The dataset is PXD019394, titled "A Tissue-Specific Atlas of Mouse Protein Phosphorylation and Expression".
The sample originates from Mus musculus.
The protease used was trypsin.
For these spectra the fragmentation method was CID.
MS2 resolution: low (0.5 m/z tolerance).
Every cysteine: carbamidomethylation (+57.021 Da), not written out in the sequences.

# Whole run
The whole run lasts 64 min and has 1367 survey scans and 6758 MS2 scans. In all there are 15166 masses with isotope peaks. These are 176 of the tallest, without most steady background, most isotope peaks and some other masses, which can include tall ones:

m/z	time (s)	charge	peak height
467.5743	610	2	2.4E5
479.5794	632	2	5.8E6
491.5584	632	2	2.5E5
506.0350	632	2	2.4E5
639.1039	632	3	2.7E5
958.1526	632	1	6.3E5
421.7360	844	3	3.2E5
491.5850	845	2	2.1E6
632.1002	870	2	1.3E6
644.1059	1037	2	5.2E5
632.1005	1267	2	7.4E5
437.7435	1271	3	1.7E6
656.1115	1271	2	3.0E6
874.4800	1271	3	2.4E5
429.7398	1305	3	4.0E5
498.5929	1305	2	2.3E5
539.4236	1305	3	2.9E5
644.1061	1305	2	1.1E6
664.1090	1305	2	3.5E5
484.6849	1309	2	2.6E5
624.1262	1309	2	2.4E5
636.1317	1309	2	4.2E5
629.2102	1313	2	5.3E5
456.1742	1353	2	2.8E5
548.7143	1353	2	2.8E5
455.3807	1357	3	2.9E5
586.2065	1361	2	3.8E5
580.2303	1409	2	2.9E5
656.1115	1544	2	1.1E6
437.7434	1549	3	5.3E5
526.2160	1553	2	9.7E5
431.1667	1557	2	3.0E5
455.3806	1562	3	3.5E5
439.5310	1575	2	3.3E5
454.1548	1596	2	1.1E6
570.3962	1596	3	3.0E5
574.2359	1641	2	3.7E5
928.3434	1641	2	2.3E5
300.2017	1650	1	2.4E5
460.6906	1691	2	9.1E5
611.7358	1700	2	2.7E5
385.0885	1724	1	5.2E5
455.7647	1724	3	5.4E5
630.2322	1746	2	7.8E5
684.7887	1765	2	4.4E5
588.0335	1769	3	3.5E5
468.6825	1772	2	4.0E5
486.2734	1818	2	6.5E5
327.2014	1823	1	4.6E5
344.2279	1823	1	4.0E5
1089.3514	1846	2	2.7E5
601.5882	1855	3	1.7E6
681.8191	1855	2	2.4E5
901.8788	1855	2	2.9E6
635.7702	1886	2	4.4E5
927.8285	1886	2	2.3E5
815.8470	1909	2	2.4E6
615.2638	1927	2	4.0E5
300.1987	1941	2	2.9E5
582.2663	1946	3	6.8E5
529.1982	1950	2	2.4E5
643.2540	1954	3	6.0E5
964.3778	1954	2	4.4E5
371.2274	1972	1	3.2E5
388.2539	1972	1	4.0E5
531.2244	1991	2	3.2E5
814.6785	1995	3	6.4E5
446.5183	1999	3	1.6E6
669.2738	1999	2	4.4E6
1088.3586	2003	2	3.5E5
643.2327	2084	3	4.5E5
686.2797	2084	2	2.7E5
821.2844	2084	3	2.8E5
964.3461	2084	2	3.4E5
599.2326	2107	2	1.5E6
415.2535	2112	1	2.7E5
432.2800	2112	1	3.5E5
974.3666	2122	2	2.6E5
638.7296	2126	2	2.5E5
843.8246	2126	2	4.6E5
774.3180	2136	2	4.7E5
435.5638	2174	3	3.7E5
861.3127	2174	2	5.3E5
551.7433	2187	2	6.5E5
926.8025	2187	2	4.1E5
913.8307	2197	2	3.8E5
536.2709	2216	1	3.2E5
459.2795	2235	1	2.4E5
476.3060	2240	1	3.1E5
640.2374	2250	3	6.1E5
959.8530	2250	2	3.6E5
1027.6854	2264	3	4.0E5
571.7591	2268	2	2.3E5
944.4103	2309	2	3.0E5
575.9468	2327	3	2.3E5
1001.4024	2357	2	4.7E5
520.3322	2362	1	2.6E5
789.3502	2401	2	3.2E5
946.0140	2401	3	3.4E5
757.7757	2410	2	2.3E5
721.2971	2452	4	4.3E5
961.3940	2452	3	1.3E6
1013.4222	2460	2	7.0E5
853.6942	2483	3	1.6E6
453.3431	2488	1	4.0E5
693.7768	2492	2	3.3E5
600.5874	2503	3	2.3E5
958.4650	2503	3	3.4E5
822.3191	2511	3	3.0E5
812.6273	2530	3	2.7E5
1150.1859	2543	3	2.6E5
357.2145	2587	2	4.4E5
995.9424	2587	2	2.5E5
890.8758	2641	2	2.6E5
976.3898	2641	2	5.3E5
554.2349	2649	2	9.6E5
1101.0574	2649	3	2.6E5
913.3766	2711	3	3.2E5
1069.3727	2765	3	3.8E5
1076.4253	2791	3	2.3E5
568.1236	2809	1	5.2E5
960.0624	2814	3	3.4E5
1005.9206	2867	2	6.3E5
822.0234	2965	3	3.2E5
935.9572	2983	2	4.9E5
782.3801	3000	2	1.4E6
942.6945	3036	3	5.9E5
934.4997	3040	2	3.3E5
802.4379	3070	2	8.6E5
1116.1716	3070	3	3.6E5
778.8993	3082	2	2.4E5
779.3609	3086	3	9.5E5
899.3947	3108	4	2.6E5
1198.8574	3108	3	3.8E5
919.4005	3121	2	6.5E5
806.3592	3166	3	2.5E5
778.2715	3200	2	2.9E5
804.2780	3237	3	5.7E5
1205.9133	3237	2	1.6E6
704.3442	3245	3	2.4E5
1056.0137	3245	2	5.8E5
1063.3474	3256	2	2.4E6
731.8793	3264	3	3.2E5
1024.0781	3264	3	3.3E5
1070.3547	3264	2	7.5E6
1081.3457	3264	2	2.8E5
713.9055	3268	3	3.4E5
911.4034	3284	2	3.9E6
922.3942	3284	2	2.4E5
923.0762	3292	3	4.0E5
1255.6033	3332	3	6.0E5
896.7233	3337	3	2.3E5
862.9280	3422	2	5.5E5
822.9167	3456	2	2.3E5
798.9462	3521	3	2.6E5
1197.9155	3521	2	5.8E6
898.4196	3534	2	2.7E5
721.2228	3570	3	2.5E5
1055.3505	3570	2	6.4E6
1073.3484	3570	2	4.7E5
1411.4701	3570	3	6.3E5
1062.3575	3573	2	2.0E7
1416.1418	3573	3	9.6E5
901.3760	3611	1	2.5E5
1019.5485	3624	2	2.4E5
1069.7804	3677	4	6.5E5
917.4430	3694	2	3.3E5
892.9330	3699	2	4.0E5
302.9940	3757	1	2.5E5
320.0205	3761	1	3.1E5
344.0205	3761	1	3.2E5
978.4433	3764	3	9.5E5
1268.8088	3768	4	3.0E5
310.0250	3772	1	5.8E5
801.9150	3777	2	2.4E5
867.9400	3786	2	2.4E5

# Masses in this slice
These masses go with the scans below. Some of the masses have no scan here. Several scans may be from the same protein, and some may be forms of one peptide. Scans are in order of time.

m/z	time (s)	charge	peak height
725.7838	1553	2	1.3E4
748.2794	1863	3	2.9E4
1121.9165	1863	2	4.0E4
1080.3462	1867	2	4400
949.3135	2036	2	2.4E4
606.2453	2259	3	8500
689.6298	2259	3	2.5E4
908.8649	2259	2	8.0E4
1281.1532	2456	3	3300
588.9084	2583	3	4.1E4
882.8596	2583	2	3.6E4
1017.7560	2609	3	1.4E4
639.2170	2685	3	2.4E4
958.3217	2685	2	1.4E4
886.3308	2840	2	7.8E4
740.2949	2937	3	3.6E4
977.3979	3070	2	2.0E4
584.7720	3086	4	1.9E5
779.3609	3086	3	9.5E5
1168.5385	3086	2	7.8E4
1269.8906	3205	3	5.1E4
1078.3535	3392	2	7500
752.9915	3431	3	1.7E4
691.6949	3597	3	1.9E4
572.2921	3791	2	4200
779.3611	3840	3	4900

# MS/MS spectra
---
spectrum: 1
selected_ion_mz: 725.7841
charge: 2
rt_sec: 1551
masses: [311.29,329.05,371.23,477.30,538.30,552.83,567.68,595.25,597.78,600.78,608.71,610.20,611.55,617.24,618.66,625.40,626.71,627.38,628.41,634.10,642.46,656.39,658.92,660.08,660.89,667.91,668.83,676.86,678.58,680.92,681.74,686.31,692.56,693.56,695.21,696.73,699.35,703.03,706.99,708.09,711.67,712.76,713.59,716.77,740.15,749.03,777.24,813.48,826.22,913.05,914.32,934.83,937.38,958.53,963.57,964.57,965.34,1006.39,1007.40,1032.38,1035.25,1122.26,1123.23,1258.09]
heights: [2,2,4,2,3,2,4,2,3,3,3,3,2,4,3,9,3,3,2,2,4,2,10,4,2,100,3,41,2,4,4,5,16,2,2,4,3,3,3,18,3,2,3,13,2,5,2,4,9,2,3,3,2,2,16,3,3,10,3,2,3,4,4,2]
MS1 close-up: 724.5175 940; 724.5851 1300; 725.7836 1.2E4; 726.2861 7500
Interpreted peaks: b3 329.05, y3 371.23, y4 538.30, y5 625.40, y6-98 642.46, precursor-98^2 676.86, precursor-18^2 716.77, y6 740.15, b7 826.22, y8-98 937.38, y8 1035.25, y9 1122.26, y9 iso1 1123.23
Peptide call: LSQSS[Phospho]QDSS[Phospho]PVR
Match confidence: 85%
Lower-ranked matches: LSQS[Phospho]SQDSS[Phospho]PVR 10%
Localization is not certain.
Source protein: Histone acetyltransferase KAT7 (Kat7, Q5SVQ0)

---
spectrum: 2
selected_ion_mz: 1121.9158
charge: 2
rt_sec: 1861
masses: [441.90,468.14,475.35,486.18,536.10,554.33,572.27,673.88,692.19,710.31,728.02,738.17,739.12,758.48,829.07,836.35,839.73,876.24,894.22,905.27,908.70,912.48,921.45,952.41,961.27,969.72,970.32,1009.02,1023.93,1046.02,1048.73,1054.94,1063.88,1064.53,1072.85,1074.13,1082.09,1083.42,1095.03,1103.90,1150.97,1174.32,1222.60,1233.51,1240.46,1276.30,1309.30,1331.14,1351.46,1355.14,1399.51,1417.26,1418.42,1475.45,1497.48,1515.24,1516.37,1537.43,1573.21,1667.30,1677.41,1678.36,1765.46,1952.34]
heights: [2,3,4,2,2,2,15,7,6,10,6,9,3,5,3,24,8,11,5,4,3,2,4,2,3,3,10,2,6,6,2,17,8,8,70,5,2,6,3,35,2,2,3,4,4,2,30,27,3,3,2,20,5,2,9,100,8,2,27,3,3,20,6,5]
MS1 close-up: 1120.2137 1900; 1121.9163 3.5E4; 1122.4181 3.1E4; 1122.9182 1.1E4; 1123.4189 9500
Interpreted peaks: y6 572.27, b7 728.02, y8-98 738.17, y8 836.35, y15^2 839.73, b9-18 894.22, y9-98 905.27, y18-98^2 921.45, y18^2 970.32, b10 1009.02, precursor-98^2 1072.85, y10 1074.13, b12 1240.46, b13-98 1309.30, y12 1331.14, y14-98 1417.26, y14-18 1497.48, y14 1515.24, y14 iso1 1516.37, b15-98 1573.21, y16-98 1667.30, y15 1678.36, y16 1765.46, b18 1952.34
Peptide call: STDSSSYPSPCAS[Phospho]PS[Phospho]PPSSGK
Match confidence: 98%
Source protein: 3'-5' RNA helicase YTHDC2 (Ythdc2, B2RR83)

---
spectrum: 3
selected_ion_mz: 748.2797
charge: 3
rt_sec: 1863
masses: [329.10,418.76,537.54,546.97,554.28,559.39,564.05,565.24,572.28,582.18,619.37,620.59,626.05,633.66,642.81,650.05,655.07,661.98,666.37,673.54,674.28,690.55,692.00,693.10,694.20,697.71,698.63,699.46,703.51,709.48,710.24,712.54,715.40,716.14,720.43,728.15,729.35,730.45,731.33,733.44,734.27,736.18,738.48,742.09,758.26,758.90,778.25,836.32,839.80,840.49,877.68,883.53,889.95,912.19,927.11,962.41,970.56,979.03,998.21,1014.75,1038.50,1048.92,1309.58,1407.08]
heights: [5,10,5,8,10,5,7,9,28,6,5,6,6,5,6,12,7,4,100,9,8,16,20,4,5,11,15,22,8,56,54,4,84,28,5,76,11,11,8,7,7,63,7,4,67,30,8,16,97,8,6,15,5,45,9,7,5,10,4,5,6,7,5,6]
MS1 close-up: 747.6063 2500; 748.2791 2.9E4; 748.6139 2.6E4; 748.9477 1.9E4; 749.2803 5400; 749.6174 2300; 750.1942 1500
Same neutral mass as scan 2, at another charge and at about the same time. Shared peaks include scan 2's b7, y6, y15^2 and y18^2.
Interpreted peaks: y8^2 418.76, y10^2 537.54, y6-18 554.28, b6 565.24, y6 572.28, b12^2 620.59, y12^2 666.37, y13^2 or y14-98^2 709.48, precursor-98^3 715.40, b7 728.15, b7 iso1 729.35, y8-98 738.48, y14^2 758.26, y8 or b15^2 836.32, y15^2 839.80, y16^2 883.53, b9 912.19, y17^2 927.11, y18^2 970.56, y19-98^2 979.03, b20^2 1048.92, b13-98 1309.58
Peptide call: STDSSSYPSPCAS[Phospho]PS[Phospho]PPSSGK
Match confidence: 95%
Source protein: 3'-5' RNA helicase YTHDC2 (Ythdc2, B2RR83)

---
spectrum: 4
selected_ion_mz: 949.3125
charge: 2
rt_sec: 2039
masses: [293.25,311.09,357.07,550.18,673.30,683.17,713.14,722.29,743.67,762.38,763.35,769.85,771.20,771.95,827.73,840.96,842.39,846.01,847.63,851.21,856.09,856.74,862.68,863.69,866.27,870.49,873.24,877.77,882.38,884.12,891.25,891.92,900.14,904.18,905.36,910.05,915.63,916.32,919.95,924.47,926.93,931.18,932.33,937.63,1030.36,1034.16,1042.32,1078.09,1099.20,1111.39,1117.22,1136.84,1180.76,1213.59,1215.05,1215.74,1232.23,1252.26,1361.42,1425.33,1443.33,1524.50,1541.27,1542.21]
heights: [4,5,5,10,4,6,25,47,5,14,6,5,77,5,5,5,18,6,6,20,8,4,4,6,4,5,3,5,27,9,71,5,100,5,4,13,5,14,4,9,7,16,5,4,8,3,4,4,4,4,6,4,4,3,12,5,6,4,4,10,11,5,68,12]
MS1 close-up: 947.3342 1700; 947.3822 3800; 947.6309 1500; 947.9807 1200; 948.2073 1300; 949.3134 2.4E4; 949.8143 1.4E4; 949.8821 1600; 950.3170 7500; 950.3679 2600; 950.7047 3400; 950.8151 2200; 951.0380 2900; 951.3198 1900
Interpreted peaks: b4 357.07, y4 or b6-18 550.18, b7 683.17, y12-98^2 722.29, y12-18^2 762.38, y12^2 771.20, y13^2 827.73, y6 846.01, y14^2 856.09, precursor-98^2 900.14, y8-98 1030.36, b10-18 1034.16, y9-98 1117.22, y9 1215.05, y10-98 1232.23, y12-98 1443.33, y12 1541.27, y12 iso1 1542.21
Peptide call: ADGIPNDSS[Phospho]DS[Phospho]EMEDR
Match confidence: 60%
Lower-ranked matches: ADGIPNDS[Phospho]SDS[Phospho]EMEDR 35%; ADGIPNDS[Phospho]S[Phospho]DSEMEDR 5%
Localization is not certain.
Source protein: 3'-5' RNA helicase YTHDC2 (Ythdc2, B2RR83)

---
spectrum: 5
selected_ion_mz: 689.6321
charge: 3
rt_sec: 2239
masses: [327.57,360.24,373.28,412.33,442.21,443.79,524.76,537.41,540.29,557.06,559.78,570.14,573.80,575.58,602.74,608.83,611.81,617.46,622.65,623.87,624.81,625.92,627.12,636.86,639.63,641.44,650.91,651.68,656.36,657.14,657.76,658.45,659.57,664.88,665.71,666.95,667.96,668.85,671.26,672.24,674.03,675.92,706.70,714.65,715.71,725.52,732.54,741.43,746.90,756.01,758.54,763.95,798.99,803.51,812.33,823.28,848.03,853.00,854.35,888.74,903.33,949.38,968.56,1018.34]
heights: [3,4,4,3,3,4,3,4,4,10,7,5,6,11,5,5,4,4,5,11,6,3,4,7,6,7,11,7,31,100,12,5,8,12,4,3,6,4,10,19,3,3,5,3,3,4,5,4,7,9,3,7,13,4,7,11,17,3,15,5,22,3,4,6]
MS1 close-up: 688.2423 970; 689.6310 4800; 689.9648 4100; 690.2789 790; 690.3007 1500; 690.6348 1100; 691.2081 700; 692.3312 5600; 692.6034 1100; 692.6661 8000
Interpreted peaks: y4-98 442.21, b10-98^2 573.80, y10^2 623.87, y5 627.12, precursor-98^3 657.14, b11^2 671.26, y11^2 or b12-98^2 672.24, y7-98 725.52, y12^2 756.01, b14-98^2 or y14-98^2 798.99, y7 823.28, y14^2 or b14^2 848.03, y15-17^2 or y15-18^2 903.33, b8 949.38, y16^2 968.56
Peptide call: MLQALS[Phospho]PKQS[Phospho]PVSS[Phospho]PTR
Match confidence: 80%
Lower-ranked matches: MLQALS[Phospho]PKQS[Phospho]PVSSPT[Phospho]R 10%; MLQALS[Phospho]PKQS[Phospho]PVS[Phospho]SPTR 5%
Localization is not certain.
Source protein: Choline-phosphate cytidylyltransferase B (Pcyt1b, Q811Q9)

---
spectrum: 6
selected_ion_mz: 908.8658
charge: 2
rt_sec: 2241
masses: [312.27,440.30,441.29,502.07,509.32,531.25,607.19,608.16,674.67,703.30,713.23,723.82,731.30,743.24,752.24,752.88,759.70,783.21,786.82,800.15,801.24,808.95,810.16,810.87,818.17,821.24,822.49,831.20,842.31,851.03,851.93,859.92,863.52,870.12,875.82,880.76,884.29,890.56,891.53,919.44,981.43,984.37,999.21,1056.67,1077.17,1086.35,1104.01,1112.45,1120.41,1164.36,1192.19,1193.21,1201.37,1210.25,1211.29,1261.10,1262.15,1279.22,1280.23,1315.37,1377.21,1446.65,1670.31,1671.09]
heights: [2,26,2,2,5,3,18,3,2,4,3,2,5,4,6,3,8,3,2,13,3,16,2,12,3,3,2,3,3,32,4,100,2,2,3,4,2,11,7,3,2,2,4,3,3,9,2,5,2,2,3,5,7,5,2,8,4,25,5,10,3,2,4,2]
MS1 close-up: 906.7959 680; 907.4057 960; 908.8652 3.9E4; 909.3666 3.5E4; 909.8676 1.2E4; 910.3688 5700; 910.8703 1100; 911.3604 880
Interpreted peaks: y4 440.30, y4 iso1 441.29, b5 502.07, y5-98 509.32, y5 607.19, y5 iso1 608.16, y12-98^2 674.67, b7-18 713.23, y12^2 723.82, b7 731.30, y13^2 752.24, y14-98^2 759.70, b8-18 800.15, y14^2 808.95, b8 818.17, precursor-98^2 859.92, y7-18 884.29, y8-18 981.43, b10-98 984.37, y8 999.21, y9 1086.35, b11-98 1112.45, b11-17 1193.21, y10 1201.37, b11 1210.25, b11 iso1 1211.29, b12-98 1279.22, b12-98 iso1 1280.23, y11 1315.37, b12 1377.21
Peptide call: AELGMNDSPS[Phospho]QS[Phospho]PPVK
Match confidence: 50%
Lower-ranked matches: AELGMNDS[Phospho]PSQS[Phospho]PPVK 45%
Localization is not certain.
Source protein: Acetyl-coenzyme A synthetase, cytoplasmic (Acss2, Q9QXG4)

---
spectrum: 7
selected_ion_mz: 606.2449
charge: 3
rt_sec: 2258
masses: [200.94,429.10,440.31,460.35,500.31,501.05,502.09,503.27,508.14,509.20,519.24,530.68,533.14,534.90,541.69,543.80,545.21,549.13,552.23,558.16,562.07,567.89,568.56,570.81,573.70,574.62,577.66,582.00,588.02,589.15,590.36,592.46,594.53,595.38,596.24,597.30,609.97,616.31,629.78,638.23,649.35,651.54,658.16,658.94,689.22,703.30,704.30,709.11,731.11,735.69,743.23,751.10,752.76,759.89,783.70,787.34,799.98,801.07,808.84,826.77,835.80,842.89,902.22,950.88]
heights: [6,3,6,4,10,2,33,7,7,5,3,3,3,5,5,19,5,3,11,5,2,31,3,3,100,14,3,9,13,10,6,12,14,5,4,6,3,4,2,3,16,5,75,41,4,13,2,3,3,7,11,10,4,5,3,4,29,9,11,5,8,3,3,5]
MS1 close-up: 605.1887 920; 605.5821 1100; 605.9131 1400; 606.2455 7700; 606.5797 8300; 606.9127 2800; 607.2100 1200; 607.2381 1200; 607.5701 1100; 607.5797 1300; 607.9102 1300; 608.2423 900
Interpreted peaks: b2 200.94, y4 440.31, y8^2 460.35, b5 502.09, b5 iso1 503.27, y9^2 543.80, y10-98^2 552.23, precursor-98^3 573.70, y10-18^2 592.46, b6 616.31, y11-18^2 649.35, y11^2 658.16, y13-98^2 or a7 703.30, y13-18^2 743.23, y14-98^2 759.89, y14-18^2 799.98, y14^2 808.84
Peptide call: AELGMNDS[Phospho]PSQS[Phospho]PPVK
Match confidence: 75%
Lower-ranked matches: AELGMNDSPS[Phospho]QS[Phospho]PPVK 20%
Localization is not certain.
Source protein: Acetyl-coenzyme A synthetase, cytoplasmic (Acss2, Q9QXG4)

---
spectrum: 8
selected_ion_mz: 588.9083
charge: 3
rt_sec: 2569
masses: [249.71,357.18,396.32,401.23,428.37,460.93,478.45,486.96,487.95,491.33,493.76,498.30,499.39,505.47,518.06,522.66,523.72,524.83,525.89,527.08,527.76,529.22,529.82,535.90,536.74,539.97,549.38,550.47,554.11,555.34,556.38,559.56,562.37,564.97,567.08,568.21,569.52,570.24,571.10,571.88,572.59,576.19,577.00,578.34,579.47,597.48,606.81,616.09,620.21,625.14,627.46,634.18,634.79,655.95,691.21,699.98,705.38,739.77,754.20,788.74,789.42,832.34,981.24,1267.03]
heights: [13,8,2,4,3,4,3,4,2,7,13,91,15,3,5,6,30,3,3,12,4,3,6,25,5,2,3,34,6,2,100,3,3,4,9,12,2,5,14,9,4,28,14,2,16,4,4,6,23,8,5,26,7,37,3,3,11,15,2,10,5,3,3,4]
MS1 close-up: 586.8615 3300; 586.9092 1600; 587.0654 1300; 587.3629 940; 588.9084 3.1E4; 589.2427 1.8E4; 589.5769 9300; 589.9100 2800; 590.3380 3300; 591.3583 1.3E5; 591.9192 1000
Interpreted peaks: y4^2 249.71, b4-98 357.18, y3 401.23, y13-98^3 493.76, y4 498.30, y4 iso1 499.39, b10-98^2 535.90, precursor-98^3 556.38, y10-98^2 578.34, y5-18 579.47, y5 597.48, y11-98^2 606.81, b11-18^2 625.14, y10^2 627.46, b11^2 or b12-98^2 634.18, y11^2 655.95, y12^2 705.38, y13^2 788.74, y14^2 832.34
Peptide call: TSS[Phospho]VGGHS[Phospho]S[Phospho]QVPLLR
Match confidence: 85%
Lower-ranked matches: TS[Phospho]SVGGHS[Phospho]S[Phospho]QVPLLR 10%
Localization is not certain.
Source protein: Lipolysis-stimulated lipoprotein receptor (Lsr, Q99KG5)

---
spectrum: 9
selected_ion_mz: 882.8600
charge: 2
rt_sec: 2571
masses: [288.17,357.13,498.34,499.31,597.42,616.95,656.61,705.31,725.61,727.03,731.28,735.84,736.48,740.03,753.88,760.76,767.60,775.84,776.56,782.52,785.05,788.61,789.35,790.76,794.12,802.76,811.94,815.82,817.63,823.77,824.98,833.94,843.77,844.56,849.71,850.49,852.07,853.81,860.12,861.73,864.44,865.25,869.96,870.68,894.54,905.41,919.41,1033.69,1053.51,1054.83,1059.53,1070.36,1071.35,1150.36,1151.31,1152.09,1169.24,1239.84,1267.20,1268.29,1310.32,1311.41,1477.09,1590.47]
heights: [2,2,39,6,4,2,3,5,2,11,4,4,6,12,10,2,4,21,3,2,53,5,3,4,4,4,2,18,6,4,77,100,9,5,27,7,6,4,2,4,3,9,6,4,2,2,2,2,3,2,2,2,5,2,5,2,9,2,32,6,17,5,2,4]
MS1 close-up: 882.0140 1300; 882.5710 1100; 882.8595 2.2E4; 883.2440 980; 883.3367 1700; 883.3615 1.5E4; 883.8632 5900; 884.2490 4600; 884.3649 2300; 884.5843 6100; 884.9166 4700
Same neutral mass as scan 8, at another charge and at about the same time. Recurring here: scan 8's y4, y5 and y12^2.
Interpreted peaks: y2 288.17, b4-98 357.13, y4 498.34, y4 iso1 499.31, y5 597.42, y12^2 705.31, y13-98^2 740.03, precursor-98^2 833.94, b10-98 1070.36, b11-98 1169.24, b11 1267.20, b11 iso1 1268.29, y11 1310.32, b14 1590.47
Peptide call: TSS[Phospho]VGGHS[Phospho]S[Phospho]QVPLLR
Match confidence: 85%
Lower-ranked matches: T[Phospho]SSVGGHS[Phospho]S[Phospho]QVPLLR 5%
Localization is not certain.
Source protein: Lipolysis-stimulated lipoprotein receptor (Lsr, Q99KG5)

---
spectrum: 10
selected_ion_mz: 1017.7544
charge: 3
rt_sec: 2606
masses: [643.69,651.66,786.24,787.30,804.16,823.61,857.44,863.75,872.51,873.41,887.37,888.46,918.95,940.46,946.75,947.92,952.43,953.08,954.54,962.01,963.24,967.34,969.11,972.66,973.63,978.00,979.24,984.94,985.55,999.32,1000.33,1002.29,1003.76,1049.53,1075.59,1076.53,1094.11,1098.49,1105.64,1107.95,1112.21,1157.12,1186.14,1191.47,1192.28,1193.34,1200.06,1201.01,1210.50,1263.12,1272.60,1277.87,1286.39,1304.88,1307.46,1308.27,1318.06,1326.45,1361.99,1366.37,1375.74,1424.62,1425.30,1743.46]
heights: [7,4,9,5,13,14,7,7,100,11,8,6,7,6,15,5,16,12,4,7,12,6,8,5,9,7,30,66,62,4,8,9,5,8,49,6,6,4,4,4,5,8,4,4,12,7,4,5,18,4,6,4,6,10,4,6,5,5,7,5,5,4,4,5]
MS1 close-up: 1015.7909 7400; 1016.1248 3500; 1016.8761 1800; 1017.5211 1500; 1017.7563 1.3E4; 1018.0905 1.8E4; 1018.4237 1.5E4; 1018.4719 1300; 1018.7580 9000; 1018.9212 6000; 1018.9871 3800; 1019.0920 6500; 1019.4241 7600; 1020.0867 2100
Interpreted peaks: b7-98 804.16, y16-98^2 or y15^2 823.61, y16^2 872.51, y8 887.37, y8 iso1 888.46, y17^2 963.24, y18-98^2 978.00, precursor-98^3 984.94, b8 999.32, y9 1002.29, y19^2 1075.59, b19-98^2 1098.49, y20-98^2 1107.95, y20^2 1157.12, y21-98^2 1191.47, b10-98 1210.50, y22^2 1304.88, b11-98 1307.46, y23^2 1361.99, b24-98^2 1375.74, b24^2 1424.62
Peptide call: EAQDKS[Phospho]YPQT[Phospho]PPPS[Phospho]PSVDEPNMLVGK
Match confidence: 70%
Lower-ranked matches: EAQDKS[Phospho]YPQT[Phospho]PPPSPS[Phospho]VDEPNMLVGK 20%
Localization is not certain.
Source protein: Vacuolar protein sorting 13D (Vps13d, B1ART2)

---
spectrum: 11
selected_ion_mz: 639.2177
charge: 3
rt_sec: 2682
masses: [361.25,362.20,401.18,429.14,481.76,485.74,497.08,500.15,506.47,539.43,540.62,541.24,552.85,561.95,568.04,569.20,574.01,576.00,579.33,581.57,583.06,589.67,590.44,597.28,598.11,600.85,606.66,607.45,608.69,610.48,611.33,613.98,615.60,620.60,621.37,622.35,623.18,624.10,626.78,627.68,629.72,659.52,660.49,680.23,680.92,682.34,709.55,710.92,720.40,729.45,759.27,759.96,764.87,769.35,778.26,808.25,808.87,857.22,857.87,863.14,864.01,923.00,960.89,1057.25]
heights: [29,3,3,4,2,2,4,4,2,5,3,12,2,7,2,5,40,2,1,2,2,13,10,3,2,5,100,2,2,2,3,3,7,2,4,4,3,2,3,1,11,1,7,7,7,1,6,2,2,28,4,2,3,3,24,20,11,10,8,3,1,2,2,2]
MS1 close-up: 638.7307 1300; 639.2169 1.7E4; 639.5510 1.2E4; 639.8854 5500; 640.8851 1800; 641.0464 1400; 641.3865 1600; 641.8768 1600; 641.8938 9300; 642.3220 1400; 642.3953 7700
Interpreted peaks: y2 361.25, y2 iso1 362.20, b4-98 401.18, y7^2 485.74, b5-98 500.15, y8^2 569.20, b9-18^2 589.67, precursor-98^3 606.66, y5 720.40, b12-98^2 729.45, b12^2 778.26, y12-98^2 808.25, y6 or y12^2 857.22
Peptide call: AMS[Phospho]EVT[Phospho]S[Phospho]LHEDDWR
Match confidence: 95%
Source protein: Lipolysis-stimulated lipoprotein receptor (Lsr, Q99KG5)

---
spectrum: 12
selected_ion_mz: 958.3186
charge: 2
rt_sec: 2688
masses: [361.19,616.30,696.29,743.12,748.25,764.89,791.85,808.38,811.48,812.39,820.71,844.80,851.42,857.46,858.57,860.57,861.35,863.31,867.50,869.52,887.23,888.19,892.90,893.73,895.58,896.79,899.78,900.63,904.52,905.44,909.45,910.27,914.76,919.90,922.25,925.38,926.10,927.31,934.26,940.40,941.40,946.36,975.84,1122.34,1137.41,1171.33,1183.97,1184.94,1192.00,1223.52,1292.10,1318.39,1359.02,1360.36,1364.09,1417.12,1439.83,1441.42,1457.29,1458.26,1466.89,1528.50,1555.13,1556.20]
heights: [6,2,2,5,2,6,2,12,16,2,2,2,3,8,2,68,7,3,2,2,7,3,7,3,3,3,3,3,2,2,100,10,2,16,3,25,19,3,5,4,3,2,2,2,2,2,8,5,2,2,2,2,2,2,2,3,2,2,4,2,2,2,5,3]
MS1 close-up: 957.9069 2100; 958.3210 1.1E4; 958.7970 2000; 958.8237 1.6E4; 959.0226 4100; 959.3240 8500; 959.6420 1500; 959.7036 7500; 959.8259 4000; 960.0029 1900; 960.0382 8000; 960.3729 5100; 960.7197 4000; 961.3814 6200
Interpreted peaks: y2 361.19, y12-98^2 808.38, y6 or y12^2 857.46, precursor-98^2 909.45, b7 946.36, y9 1318.39, b12-98 1457.29, b12-98 iso1 1458.26
Peptide call: AMS[Phospho]EVT[Phospho]S[Phospho]LHEDDWR
Match confidence: 70%
Source protein: Lipolysis-stimulated lipoprotein receptor (Lsr, Q99KG5), if the peptide is right

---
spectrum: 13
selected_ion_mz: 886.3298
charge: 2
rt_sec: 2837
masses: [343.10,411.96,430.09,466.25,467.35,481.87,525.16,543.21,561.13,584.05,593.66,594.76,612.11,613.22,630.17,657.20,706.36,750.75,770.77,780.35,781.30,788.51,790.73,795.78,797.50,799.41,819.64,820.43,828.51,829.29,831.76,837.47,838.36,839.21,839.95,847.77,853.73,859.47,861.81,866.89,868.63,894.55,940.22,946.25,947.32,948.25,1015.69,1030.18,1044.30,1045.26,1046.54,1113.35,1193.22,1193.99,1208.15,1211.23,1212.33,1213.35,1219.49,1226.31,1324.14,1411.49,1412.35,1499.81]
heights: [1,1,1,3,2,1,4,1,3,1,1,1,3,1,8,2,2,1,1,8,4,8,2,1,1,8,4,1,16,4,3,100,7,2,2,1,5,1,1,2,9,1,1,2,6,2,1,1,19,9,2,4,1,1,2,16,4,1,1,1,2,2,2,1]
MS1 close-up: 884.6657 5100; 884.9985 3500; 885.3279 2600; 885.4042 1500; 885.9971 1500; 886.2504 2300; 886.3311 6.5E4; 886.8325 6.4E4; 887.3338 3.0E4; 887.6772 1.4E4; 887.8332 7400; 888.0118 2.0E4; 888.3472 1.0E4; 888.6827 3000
Interpreted peaks: y4 466.25, b5 561.13, b6-98 630.17, y12-98^2 657.20, y12^2 706.36, y7 780.35, y7 iso1 781.30, y13^2 799.41, precursor-98^2 837.47, y9-98 946.25, y8 947.32, y8 iso1 948.25, y9 1044.30, y9 iso1 1045.26, y10-98 1113.35, y10 1211.23, y10 iso1 1212.33, y12 1411.49, y12 iso1 1412.35
Peptide call: SSWSLS[Phospho]PS[Phospho]PGCSGFR
Match confidence: 98%
Source protein: Serine/threonine-protein kinase 11-interacting protein (Stk11ip, Q3TAA7)

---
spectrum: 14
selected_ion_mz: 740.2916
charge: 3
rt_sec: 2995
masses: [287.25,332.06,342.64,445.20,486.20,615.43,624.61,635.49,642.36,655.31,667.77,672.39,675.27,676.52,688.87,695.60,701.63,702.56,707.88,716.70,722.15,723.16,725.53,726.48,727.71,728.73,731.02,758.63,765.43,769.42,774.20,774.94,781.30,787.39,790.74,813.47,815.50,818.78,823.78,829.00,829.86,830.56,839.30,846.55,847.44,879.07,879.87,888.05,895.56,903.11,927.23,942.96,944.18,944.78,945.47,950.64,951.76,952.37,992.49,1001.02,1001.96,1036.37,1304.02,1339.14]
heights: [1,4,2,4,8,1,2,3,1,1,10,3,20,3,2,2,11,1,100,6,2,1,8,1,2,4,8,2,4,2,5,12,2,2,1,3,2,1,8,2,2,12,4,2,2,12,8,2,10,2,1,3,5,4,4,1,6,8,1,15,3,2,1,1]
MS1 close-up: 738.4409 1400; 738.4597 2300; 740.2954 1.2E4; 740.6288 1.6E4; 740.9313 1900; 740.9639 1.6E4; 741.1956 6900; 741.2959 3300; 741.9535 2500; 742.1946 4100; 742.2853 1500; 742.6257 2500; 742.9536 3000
Interpreted peaks: b4 445.20, y5 486.20, y13-98^2 or y18^3 667.77, b6 672.39, precursor-98^3 707.88, y13^2 716.70, y14-98^2 725.53, y14^2 774.20, b7 787.39, y15^2 823.78, y16^2 888.05, b17-98^2 or y17-98^2 895.56, y18-98^2 951.76, y18^2 1001.02
Peptide call: FALLQVDS[Phospho]GS[Phospho]GSDS[Phospho]EPGKGK
Match confidence: 35%
Lower-ranked matches: FALLQVDS[Phospho]GS[Phospho]GS[Phospho]DSEPGKGK 30%; FALLQVDS[Phospho]GSGS[Phospho]DS[Phospho]EPGKGK 25%; FALLQVDSGS[Phospho]GS[Phospho]DS[Phospho]EPGKGK 10%
Localization is not certain.
Source protein: G kinase-anchoring protein 1 (Gkap1, Q9JMB0)

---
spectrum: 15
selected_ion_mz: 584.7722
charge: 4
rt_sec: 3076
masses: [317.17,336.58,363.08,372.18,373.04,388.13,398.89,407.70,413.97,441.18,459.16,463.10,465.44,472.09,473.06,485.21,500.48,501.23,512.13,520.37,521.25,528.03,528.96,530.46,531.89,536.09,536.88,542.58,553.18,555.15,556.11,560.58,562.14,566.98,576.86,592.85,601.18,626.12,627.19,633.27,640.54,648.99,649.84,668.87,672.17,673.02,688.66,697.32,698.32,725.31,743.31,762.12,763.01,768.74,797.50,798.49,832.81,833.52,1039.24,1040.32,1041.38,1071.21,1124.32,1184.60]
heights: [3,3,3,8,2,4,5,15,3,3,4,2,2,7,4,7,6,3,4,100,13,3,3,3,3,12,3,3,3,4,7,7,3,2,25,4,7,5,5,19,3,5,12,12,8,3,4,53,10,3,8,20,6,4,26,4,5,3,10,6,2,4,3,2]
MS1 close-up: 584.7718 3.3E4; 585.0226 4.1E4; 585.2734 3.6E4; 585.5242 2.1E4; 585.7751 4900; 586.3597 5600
Interpreted peaks: b5 388.13, y6^2 or b11^2 407.70, b6 459.16, b7-18 512.13, y8^2 520.37, y4 536.09, y9^2 576.86, b8 601.18, y5 or y10^2 633.27, y11^2 668.87, b9 672.17, b9 iso1 673.02, y12^2 697.32, b10 743.31, b18^2 or y13^2 762.12, y14^2 797.50, y15^2 832.81, y8 1039.24, y8 iso1 1040.32, b15 1184.60
Peptide call: SSAAAAAAAAAEGALLPQT[Phospho]PPS[Phospho]PR
Match confidence: 99%
Source protein: Ras-specific guanine nucleotide-releasing factor RalGPS2 (Ralgps2, Q9ERD6)

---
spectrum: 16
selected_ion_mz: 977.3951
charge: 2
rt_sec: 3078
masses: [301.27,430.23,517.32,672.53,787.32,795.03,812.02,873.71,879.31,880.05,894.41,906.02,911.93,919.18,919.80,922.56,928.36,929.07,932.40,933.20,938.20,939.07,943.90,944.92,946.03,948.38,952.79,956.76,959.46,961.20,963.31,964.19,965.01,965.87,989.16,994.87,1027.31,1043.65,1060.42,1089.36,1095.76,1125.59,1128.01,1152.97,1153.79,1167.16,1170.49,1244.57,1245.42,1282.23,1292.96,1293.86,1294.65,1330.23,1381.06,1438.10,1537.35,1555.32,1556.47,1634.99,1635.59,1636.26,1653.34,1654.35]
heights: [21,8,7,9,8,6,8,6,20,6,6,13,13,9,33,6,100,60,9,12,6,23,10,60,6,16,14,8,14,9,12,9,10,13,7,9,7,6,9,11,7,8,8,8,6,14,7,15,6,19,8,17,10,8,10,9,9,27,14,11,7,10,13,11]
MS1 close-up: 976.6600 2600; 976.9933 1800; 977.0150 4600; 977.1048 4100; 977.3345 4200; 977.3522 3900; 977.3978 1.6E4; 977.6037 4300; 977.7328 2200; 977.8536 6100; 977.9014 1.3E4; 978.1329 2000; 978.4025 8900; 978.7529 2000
Interpreted peaks: y3 301.27, y4 430.23, y5 517.32, b7 787.32, precursor-98^2 928.36, y11 1167.16, y12 1282.23, b15-98 1555.32, b15-98 iso1 1556.47, b15-18 1635.59, b15 1653.34, b15 iso1 1654.35
Peptide call: FALLQVDS[Phospho]GSGS[Phospho]DSEPGK
Match confidence: 30%
Lower-ranked matches: FALLQVDS[Phospho]GS[Phospho]GSDSEPGK 25%; FALLQVDSGS[Phospho]GS[Phospho]DSEPGK 20%; FALLQVDSGSGS[Phospho]DS[Phospho]EPGK 5%
Localization is not certain.
Source protein: G kinase-anchoring protein 1 (Gkap1, Q9JMB0), if the peptide is right

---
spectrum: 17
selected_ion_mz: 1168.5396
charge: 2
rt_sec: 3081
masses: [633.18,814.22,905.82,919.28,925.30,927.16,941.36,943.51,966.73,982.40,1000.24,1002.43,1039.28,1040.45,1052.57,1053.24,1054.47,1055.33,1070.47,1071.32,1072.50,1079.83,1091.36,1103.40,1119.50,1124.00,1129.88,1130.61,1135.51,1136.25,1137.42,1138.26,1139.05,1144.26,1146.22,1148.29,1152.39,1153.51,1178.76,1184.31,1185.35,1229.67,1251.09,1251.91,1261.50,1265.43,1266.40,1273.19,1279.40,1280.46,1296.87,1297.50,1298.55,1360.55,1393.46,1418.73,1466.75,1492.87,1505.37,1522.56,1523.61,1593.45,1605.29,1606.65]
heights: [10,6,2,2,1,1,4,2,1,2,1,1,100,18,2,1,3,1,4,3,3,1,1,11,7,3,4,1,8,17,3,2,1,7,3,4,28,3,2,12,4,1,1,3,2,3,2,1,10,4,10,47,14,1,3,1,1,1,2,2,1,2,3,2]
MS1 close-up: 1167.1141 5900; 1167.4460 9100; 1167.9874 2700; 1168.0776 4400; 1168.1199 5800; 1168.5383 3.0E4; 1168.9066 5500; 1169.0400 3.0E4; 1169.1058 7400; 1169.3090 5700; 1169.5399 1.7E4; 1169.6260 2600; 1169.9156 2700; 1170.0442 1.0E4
Interpreted peaks: y5 633.18, y8-98 941.36, b13-18 982.40, y8 1039.28, y8 iso1 1040.45, y9-98 1054.47, y9-98 iso1 1055.33, y9 1152.39, y9 iso1 1153.51, b15 1184.31, b15 iso1 1185.35, y10 1265.43, y10 iso1 1266.40, b16-18 1279.40, b16-18 iso1 1280.46, b16 1297.50, b16 iso1 1298.55, y12 1393.46, y13 1522.56, y13 iso1 1523.61, y14 1593.45
Peptide call: SSAAAAAAAAAEGALLPQT[Phospho]PPS[Phospho]PR
Match confidence: 90%
Source protein: Ras-specific guanine nucleotide-releasing factor RalGPS2 (Ralgps2, Q9ERD6)

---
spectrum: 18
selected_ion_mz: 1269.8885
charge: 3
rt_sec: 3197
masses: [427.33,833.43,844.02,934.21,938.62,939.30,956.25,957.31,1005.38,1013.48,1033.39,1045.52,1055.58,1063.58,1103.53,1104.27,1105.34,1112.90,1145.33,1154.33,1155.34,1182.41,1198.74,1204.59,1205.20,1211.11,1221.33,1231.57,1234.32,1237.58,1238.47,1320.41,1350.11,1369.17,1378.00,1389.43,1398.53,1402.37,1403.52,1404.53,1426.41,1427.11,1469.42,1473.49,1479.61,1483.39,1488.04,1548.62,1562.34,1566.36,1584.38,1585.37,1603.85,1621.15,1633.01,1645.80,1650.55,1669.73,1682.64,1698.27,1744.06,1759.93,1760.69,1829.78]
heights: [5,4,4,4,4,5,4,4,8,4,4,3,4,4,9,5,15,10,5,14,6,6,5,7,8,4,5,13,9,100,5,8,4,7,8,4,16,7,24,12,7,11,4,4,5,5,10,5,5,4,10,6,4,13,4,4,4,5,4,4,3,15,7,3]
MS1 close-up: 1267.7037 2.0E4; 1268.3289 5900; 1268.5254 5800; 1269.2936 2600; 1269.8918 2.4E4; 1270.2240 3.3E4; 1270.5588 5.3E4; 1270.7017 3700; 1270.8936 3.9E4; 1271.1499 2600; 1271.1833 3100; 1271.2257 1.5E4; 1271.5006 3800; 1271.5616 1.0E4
Interpreted peaks: y7 833.43, y16-98^2 844.02, y9 1005.38, b11 1013.48, y19-98^2 1033.39, b22-98^2 1063.58, b22-18^2 or y10-17 1103.53, b22^2 1112.90, b23-98^2 1154.33, b25-98^2 or y11-18 1231.57, precursor-98^3 1237.58, y26-98^2 1378.00, y25^2 1398.53, b27^2 1402.37, y13 1403.52, y13 iso1 1404.53, y27^2 1483.39, b29^2 1488.04, y14 1584.38, y14 iso1 1585.37, b32-98^2 1621.15, y32^2 1682.64, b18 1759.93
Peptide call: SQEVTAGGILGPGNHLLDS[Phospho]PSLT[Phospho]PGEDGDS[Phospho]PVPTPR
Match confidence: 35%
Lower-ranked matches: SQEVTAGGILGPGNHLLDS[Phospho]PS[Phospho]LTPGEDGDS[Phospho]PVPTPR 25%; SQEVTAGGILGPGNHLLDS[Phospho]PSLT[Phospho]PGEDGDSPVPT[Phospho]PR 10%; SQEVTAGGILGPGNHLLDS[Phospho]PS[Phospho]LTPGEDGDSPVPT[Phospho]PR 5%
Localization is not certain.
Source protein: Chromodomain-helicase-DNA-binding protein 8 (Chd8, Q09XV5), if the peptide is right

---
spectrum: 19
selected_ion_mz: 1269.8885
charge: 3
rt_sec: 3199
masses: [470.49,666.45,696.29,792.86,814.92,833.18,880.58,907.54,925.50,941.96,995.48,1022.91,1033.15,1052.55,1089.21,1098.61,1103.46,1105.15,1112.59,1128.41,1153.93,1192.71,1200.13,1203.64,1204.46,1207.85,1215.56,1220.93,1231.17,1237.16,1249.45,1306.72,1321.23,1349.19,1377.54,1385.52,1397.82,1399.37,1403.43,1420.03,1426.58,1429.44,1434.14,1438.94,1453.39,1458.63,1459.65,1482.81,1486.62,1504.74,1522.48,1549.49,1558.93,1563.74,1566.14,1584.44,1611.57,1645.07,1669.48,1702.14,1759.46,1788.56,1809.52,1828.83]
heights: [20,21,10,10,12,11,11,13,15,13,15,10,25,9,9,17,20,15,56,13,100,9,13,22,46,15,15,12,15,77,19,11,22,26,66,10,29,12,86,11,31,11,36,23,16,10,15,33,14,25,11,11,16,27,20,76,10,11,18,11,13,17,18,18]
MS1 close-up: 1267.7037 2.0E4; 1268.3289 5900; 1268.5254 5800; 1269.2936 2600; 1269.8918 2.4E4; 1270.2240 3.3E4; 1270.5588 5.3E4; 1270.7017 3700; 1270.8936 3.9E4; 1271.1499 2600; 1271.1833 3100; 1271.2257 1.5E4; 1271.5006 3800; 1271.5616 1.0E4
Interpreted peaks: y6 666.45, y14^2 792.86, y7 833.18, b18^2 880.58, y9-98 907.54, b11-18 995.48, y10-17 or b22-18^2 1103.46, b22^2 1112.59, b23-98^2 1153.93, b25-98^2 1231.17, precursor-98^3 1237.16, y11 1249.45, y12 1306.72, y23^2 1321.23, y26-98^2 1377.54, y13-18 1385.52, y13 1403.43, y26^2 1426.58, y27-98^2 1434.14, y27^2 1482.81, y14-98 1486.62, y14 1584.44, b33-98^2 or b32^2 1669.48, b19-98 1828.83
Peptide call: SQEVTAGGILGPGNHLLDS[Phospho]PSLT[Phospho]PGEDGDS[Phospho]PVPTPR
Match confidence: 55%
Lower-ranked matches: SQEVTAGGILGPGNHLLDS[Phospho]PS[Phospho]LTPGEDGDS[Phospho]PVPTPR 25%
Localization is not certain.
Source protein: Chromodomain-helicase-DNA-binding protein 8 (Chd8, Q09XV5), if the peptide is right

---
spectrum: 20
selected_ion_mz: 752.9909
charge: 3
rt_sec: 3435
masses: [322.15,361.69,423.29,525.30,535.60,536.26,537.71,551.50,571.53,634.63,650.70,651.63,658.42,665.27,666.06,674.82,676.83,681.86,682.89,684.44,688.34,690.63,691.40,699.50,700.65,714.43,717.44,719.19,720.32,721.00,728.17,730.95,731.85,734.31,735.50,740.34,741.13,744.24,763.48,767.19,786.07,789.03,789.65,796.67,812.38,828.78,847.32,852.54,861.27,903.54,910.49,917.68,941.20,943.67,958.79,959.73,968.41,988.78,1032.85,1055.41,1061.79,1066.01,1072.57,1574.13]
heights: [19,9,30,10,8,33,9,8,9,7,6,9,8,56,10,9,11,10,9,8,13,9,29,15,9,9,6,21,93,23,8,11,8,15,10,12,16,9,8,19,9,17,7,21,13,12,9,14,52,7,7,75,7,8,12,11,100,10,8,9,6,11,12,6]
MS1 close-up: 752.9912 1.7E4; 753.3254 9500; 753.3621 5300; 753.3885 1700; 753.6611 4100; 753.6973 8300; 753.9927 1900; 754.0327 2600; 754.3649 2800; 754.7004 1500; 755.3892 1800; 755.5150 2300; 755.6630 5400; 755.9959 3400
Interpreted peaks: y2 322.15, y3 423.29, y4 536.26, b11-98^2 551.50, b12-98^2 634.63, y10^2 651.63, y5 665.27, b12-18^2 674.82, b13-98^2 691.40, y12-98^2 714.43, precursor-98^3 720.32, b13^2 740.34, y12^2 763.48, b14^2 796.67, b15-98^2 812.38, y13^2 828.78, b15^2 861.27, b16^2 917.68, b17^2 968.41, b18-18^2 1032.85, y18^2 1072.57
Peptide call: LSGQNTMGS[Phospho]QDS[Phospho]LLEITFR
Match confidence: 45%
Lower-ranked matches: LS[Phospho]GQNTMGSQDS[Phospho]LLEITFR 40%; LS[Phospho]GQNTMGS[Phospho]QDSLLEITFR 5%
Localization is not certain.
Source protein: Carboxyl-terminal PDZ ligand of neuronal nitric oxide synthase protein (Nos1ap, Q9D3A8)

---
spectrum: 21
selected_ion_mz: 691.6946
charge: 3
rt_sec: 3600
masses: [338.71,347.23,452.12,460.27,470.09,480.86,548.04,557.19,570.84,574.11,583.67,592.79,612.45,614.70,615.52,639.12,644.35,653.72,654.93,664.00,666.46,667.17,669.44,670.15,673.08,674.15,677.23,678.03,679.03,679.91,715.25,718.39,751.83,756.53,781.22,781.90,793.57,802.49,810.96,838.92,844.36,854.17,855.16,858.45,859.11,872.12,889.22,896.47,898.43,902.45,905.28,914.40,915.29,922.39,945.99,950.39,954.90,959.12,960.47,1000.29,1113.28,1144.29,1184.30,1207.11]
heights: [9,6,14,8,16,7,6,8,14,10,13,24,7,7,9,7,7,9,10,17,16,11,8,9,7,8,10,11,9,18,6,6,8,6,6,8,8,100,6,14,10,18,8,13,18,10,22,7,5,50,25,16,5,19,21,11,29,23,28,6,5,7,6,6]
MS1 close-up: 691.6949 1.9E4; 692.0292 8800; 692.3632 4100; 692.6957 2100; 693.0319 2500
Interpreted peaks: y3 347.23, b4-18 452.12, y4 460.27, b4 470.09, y9^2 480.86, b10^2 557.19, b11-18^2 583.67, b11^2 592.79, y6 718.39, y14^2 751.83, y15^2 802.49, y16^2 859.11, y8 889.22, y17^2 902.45, b17-18^2 905.28, b17^2 914.40, b18-18^2 954.90, y18^2 959.12, y9 960.47, b9 1000.29, b10 1113.28, y11 1144.29, b11 1184.30
Peptide call: [Carbamyl]-LISLTDENALAGNEELTVK
Match confidence: 75%
Source protein: Endoplasmin (Hsp90b1, P08113), if the peptide is right

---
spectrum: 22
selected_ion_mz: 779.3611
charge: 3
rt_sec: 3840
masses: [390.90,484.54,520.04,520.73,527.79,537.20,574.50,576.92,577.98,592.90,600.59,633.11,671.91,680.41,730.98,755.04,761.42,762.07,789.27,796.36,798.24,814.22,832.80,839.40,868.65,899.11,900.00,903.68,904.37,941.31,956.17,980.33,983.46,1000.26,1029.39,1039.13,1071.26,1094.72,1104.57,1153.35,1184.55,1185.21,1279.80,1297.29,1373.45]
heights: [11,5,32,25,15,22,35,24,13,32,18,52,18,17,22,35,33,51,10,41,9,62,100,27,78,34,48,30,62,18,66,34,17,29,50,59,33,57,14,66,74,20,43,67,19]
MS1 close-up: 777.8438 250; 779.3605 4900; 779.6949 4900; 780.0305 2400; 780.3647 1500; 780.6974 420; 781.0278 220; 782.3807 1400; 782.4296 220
Same neutral mass as scan 15, at another charge, but 13 min later. Recurring here: scan 15's b15, y8, y8^2, y9^2 and y15^2.
Interpreted peaks: y8^2 520.04, y9^2 576.92, b15^2 592.90, y5 633.11, b18^2 or y13^2 762.07, y6 or b11 814.22, y15^2 832.80, y16^2 868.65, y17^2 904.37, y8-98 941.31, b13 1000.26, y8 1039.13, b14 1071.26, b15 1184.55
Peptide call: SSAAAAAAAAAEGALLPQT[Phospho]PPS[Phospho]PR
Match confidence: 90%
Source protein: Ras-specific guanine nucleotide-releasing factor RalGPS2 (Ralgps2, Q9ERD6)

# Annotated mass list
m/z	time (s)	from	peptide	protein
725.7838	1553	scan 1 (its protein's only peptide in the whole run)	LSQSS[Phospho]QDSS[Phospho]PVR (site uncertain)	Kat7 (rests on one peptide)
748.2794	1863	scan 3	STDSSSYPSPCAS[Phospho]PS[Phospho]PPSSGK	Ythdc2
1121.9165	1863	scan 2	STDSSSYPSPCAS[Phospho]PS[Phospho]PPSSGK	Ythdc2
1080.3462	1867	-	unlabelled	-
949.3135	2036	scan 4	ADGIPNDSS[Phospho]DS[Phospho]EMEDR (site uncertain)	Ythdc2
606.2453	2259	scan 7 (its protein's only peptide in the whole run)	AELGMNDS[Phospho]PSQS[Phospho]PPVK (site uncertain)	Acss2 (rests on one peptide)
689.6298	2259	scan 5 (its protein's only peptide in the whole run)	MLQALS[Phospho]PKQS[Phospho]PVSS[Phospho]PTR (site uncertain)	Pcyt1b (rests on one peptide)
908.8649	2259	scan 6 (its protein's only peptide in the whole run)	AELGMNDSPS[Phospho]QS[Phospho]PPVK (site uncertain)	Acss2 (rests on one peptide)
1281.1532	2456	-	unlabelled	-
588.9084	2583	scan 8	TSS[Phospho]VGGHS[Phospho]S[Phospho]QVPLLR (site uncertain)	Lsr
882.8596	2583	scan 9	TSS[Phospho]VGGHS[Phospho]S[Phospho]QVPLLR (site uncertain)	Lsr
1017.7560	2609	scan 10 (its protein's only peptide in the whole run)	EAQDKS[Phospho]YPQT[Phospho]PPPS[Phospho]PSVDEPNMLVGK (site uncertain)	Vps13d (rests on one peptide)
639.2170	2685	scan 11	AMS[Phospho]EVT[Phospho]S[Phospho]LHEDDWR	Lsr
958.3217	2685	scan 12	AMS[Phospho]EVT[Phospho]S[Phospho]LHEDDWR (uncertain)	Lsr, if the peptide is right
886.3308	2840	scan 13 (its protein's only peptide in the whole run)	SSWSLS[Phospho]PS[Phospho]PGCSGFR	Stk11ip (rests on one peptide)
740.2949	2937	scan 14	FALLQVDS[Phospho]GS[Phospho]GSDS[Phospho]EPGKGK (site uncertain)	Gkap1
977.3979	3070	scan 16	FALLQVDS[Phospho]GSGS[Phospho]DSEPGK (only a guess)	Gkap1, if the peptide is right
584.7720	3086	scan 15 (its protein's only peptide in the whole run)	SSAAAAAAAAAEGALLPQT[Phospho]PPS[Phospho]PR	Ralgps2 (rests on one peptide)
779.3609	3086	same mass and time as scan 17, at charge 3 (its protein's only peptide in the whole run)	SSAAAAAAAAAEGALLPQT[Phospho]PPS[Phospho]PR	Ralgps2 (rests on one peptide)
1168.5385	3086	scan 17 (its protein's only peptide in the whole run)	SSAAAAAAAAAEGALLPQT[Phospho]PPS[Phospho]PR	Ralgps2 (rests on one peptide)
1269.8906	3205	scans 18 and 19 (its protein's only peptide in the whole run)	SQEVTAGGILGPGNHLLDS[Phospho]PSLT[Phospho]PGEDGDS[Phospho]PVPTPR (uncertain)	Chd8, if the peptide is right (rests on one peptide)
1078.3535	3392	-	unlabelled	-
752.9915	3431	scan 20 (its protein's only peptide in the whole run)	LSGQNTMGS[Phospho]QDS[Phospho]LLEITFR (site uncertain)	Nos1ap (rests on one peptide)
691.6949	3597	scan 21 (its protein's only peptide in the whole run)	[Carbamyl]-LISLTDENALAGNEELTVK (uncertain)	Hsp90b1, if the peptide is right (rests on one peptide)
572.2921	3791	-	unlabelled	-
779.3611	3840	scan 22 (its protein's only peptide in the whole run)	SSAAAAAAAAAEGALLPQT[Phospho]PPS[Phospho]PR	Ralgps2 (rests on one peptide)

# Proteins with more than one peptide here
- Scans 2, 3 and 4: 2 peptides of 3'-5' RNA helicase YTHDC2 (Ythdc2, B2RR83). These scans cover residues 1097-1112 and 1270-1290 of its 1445 residues.
- Scans 8, 9 and 11: 2 peptides of Lipolysis-stimulated lipoprotein receptor (Lsr, Q99KG5). These scans cover residues 306-320 and 373-386 of its 594 residues. Scan 12 may belong here too.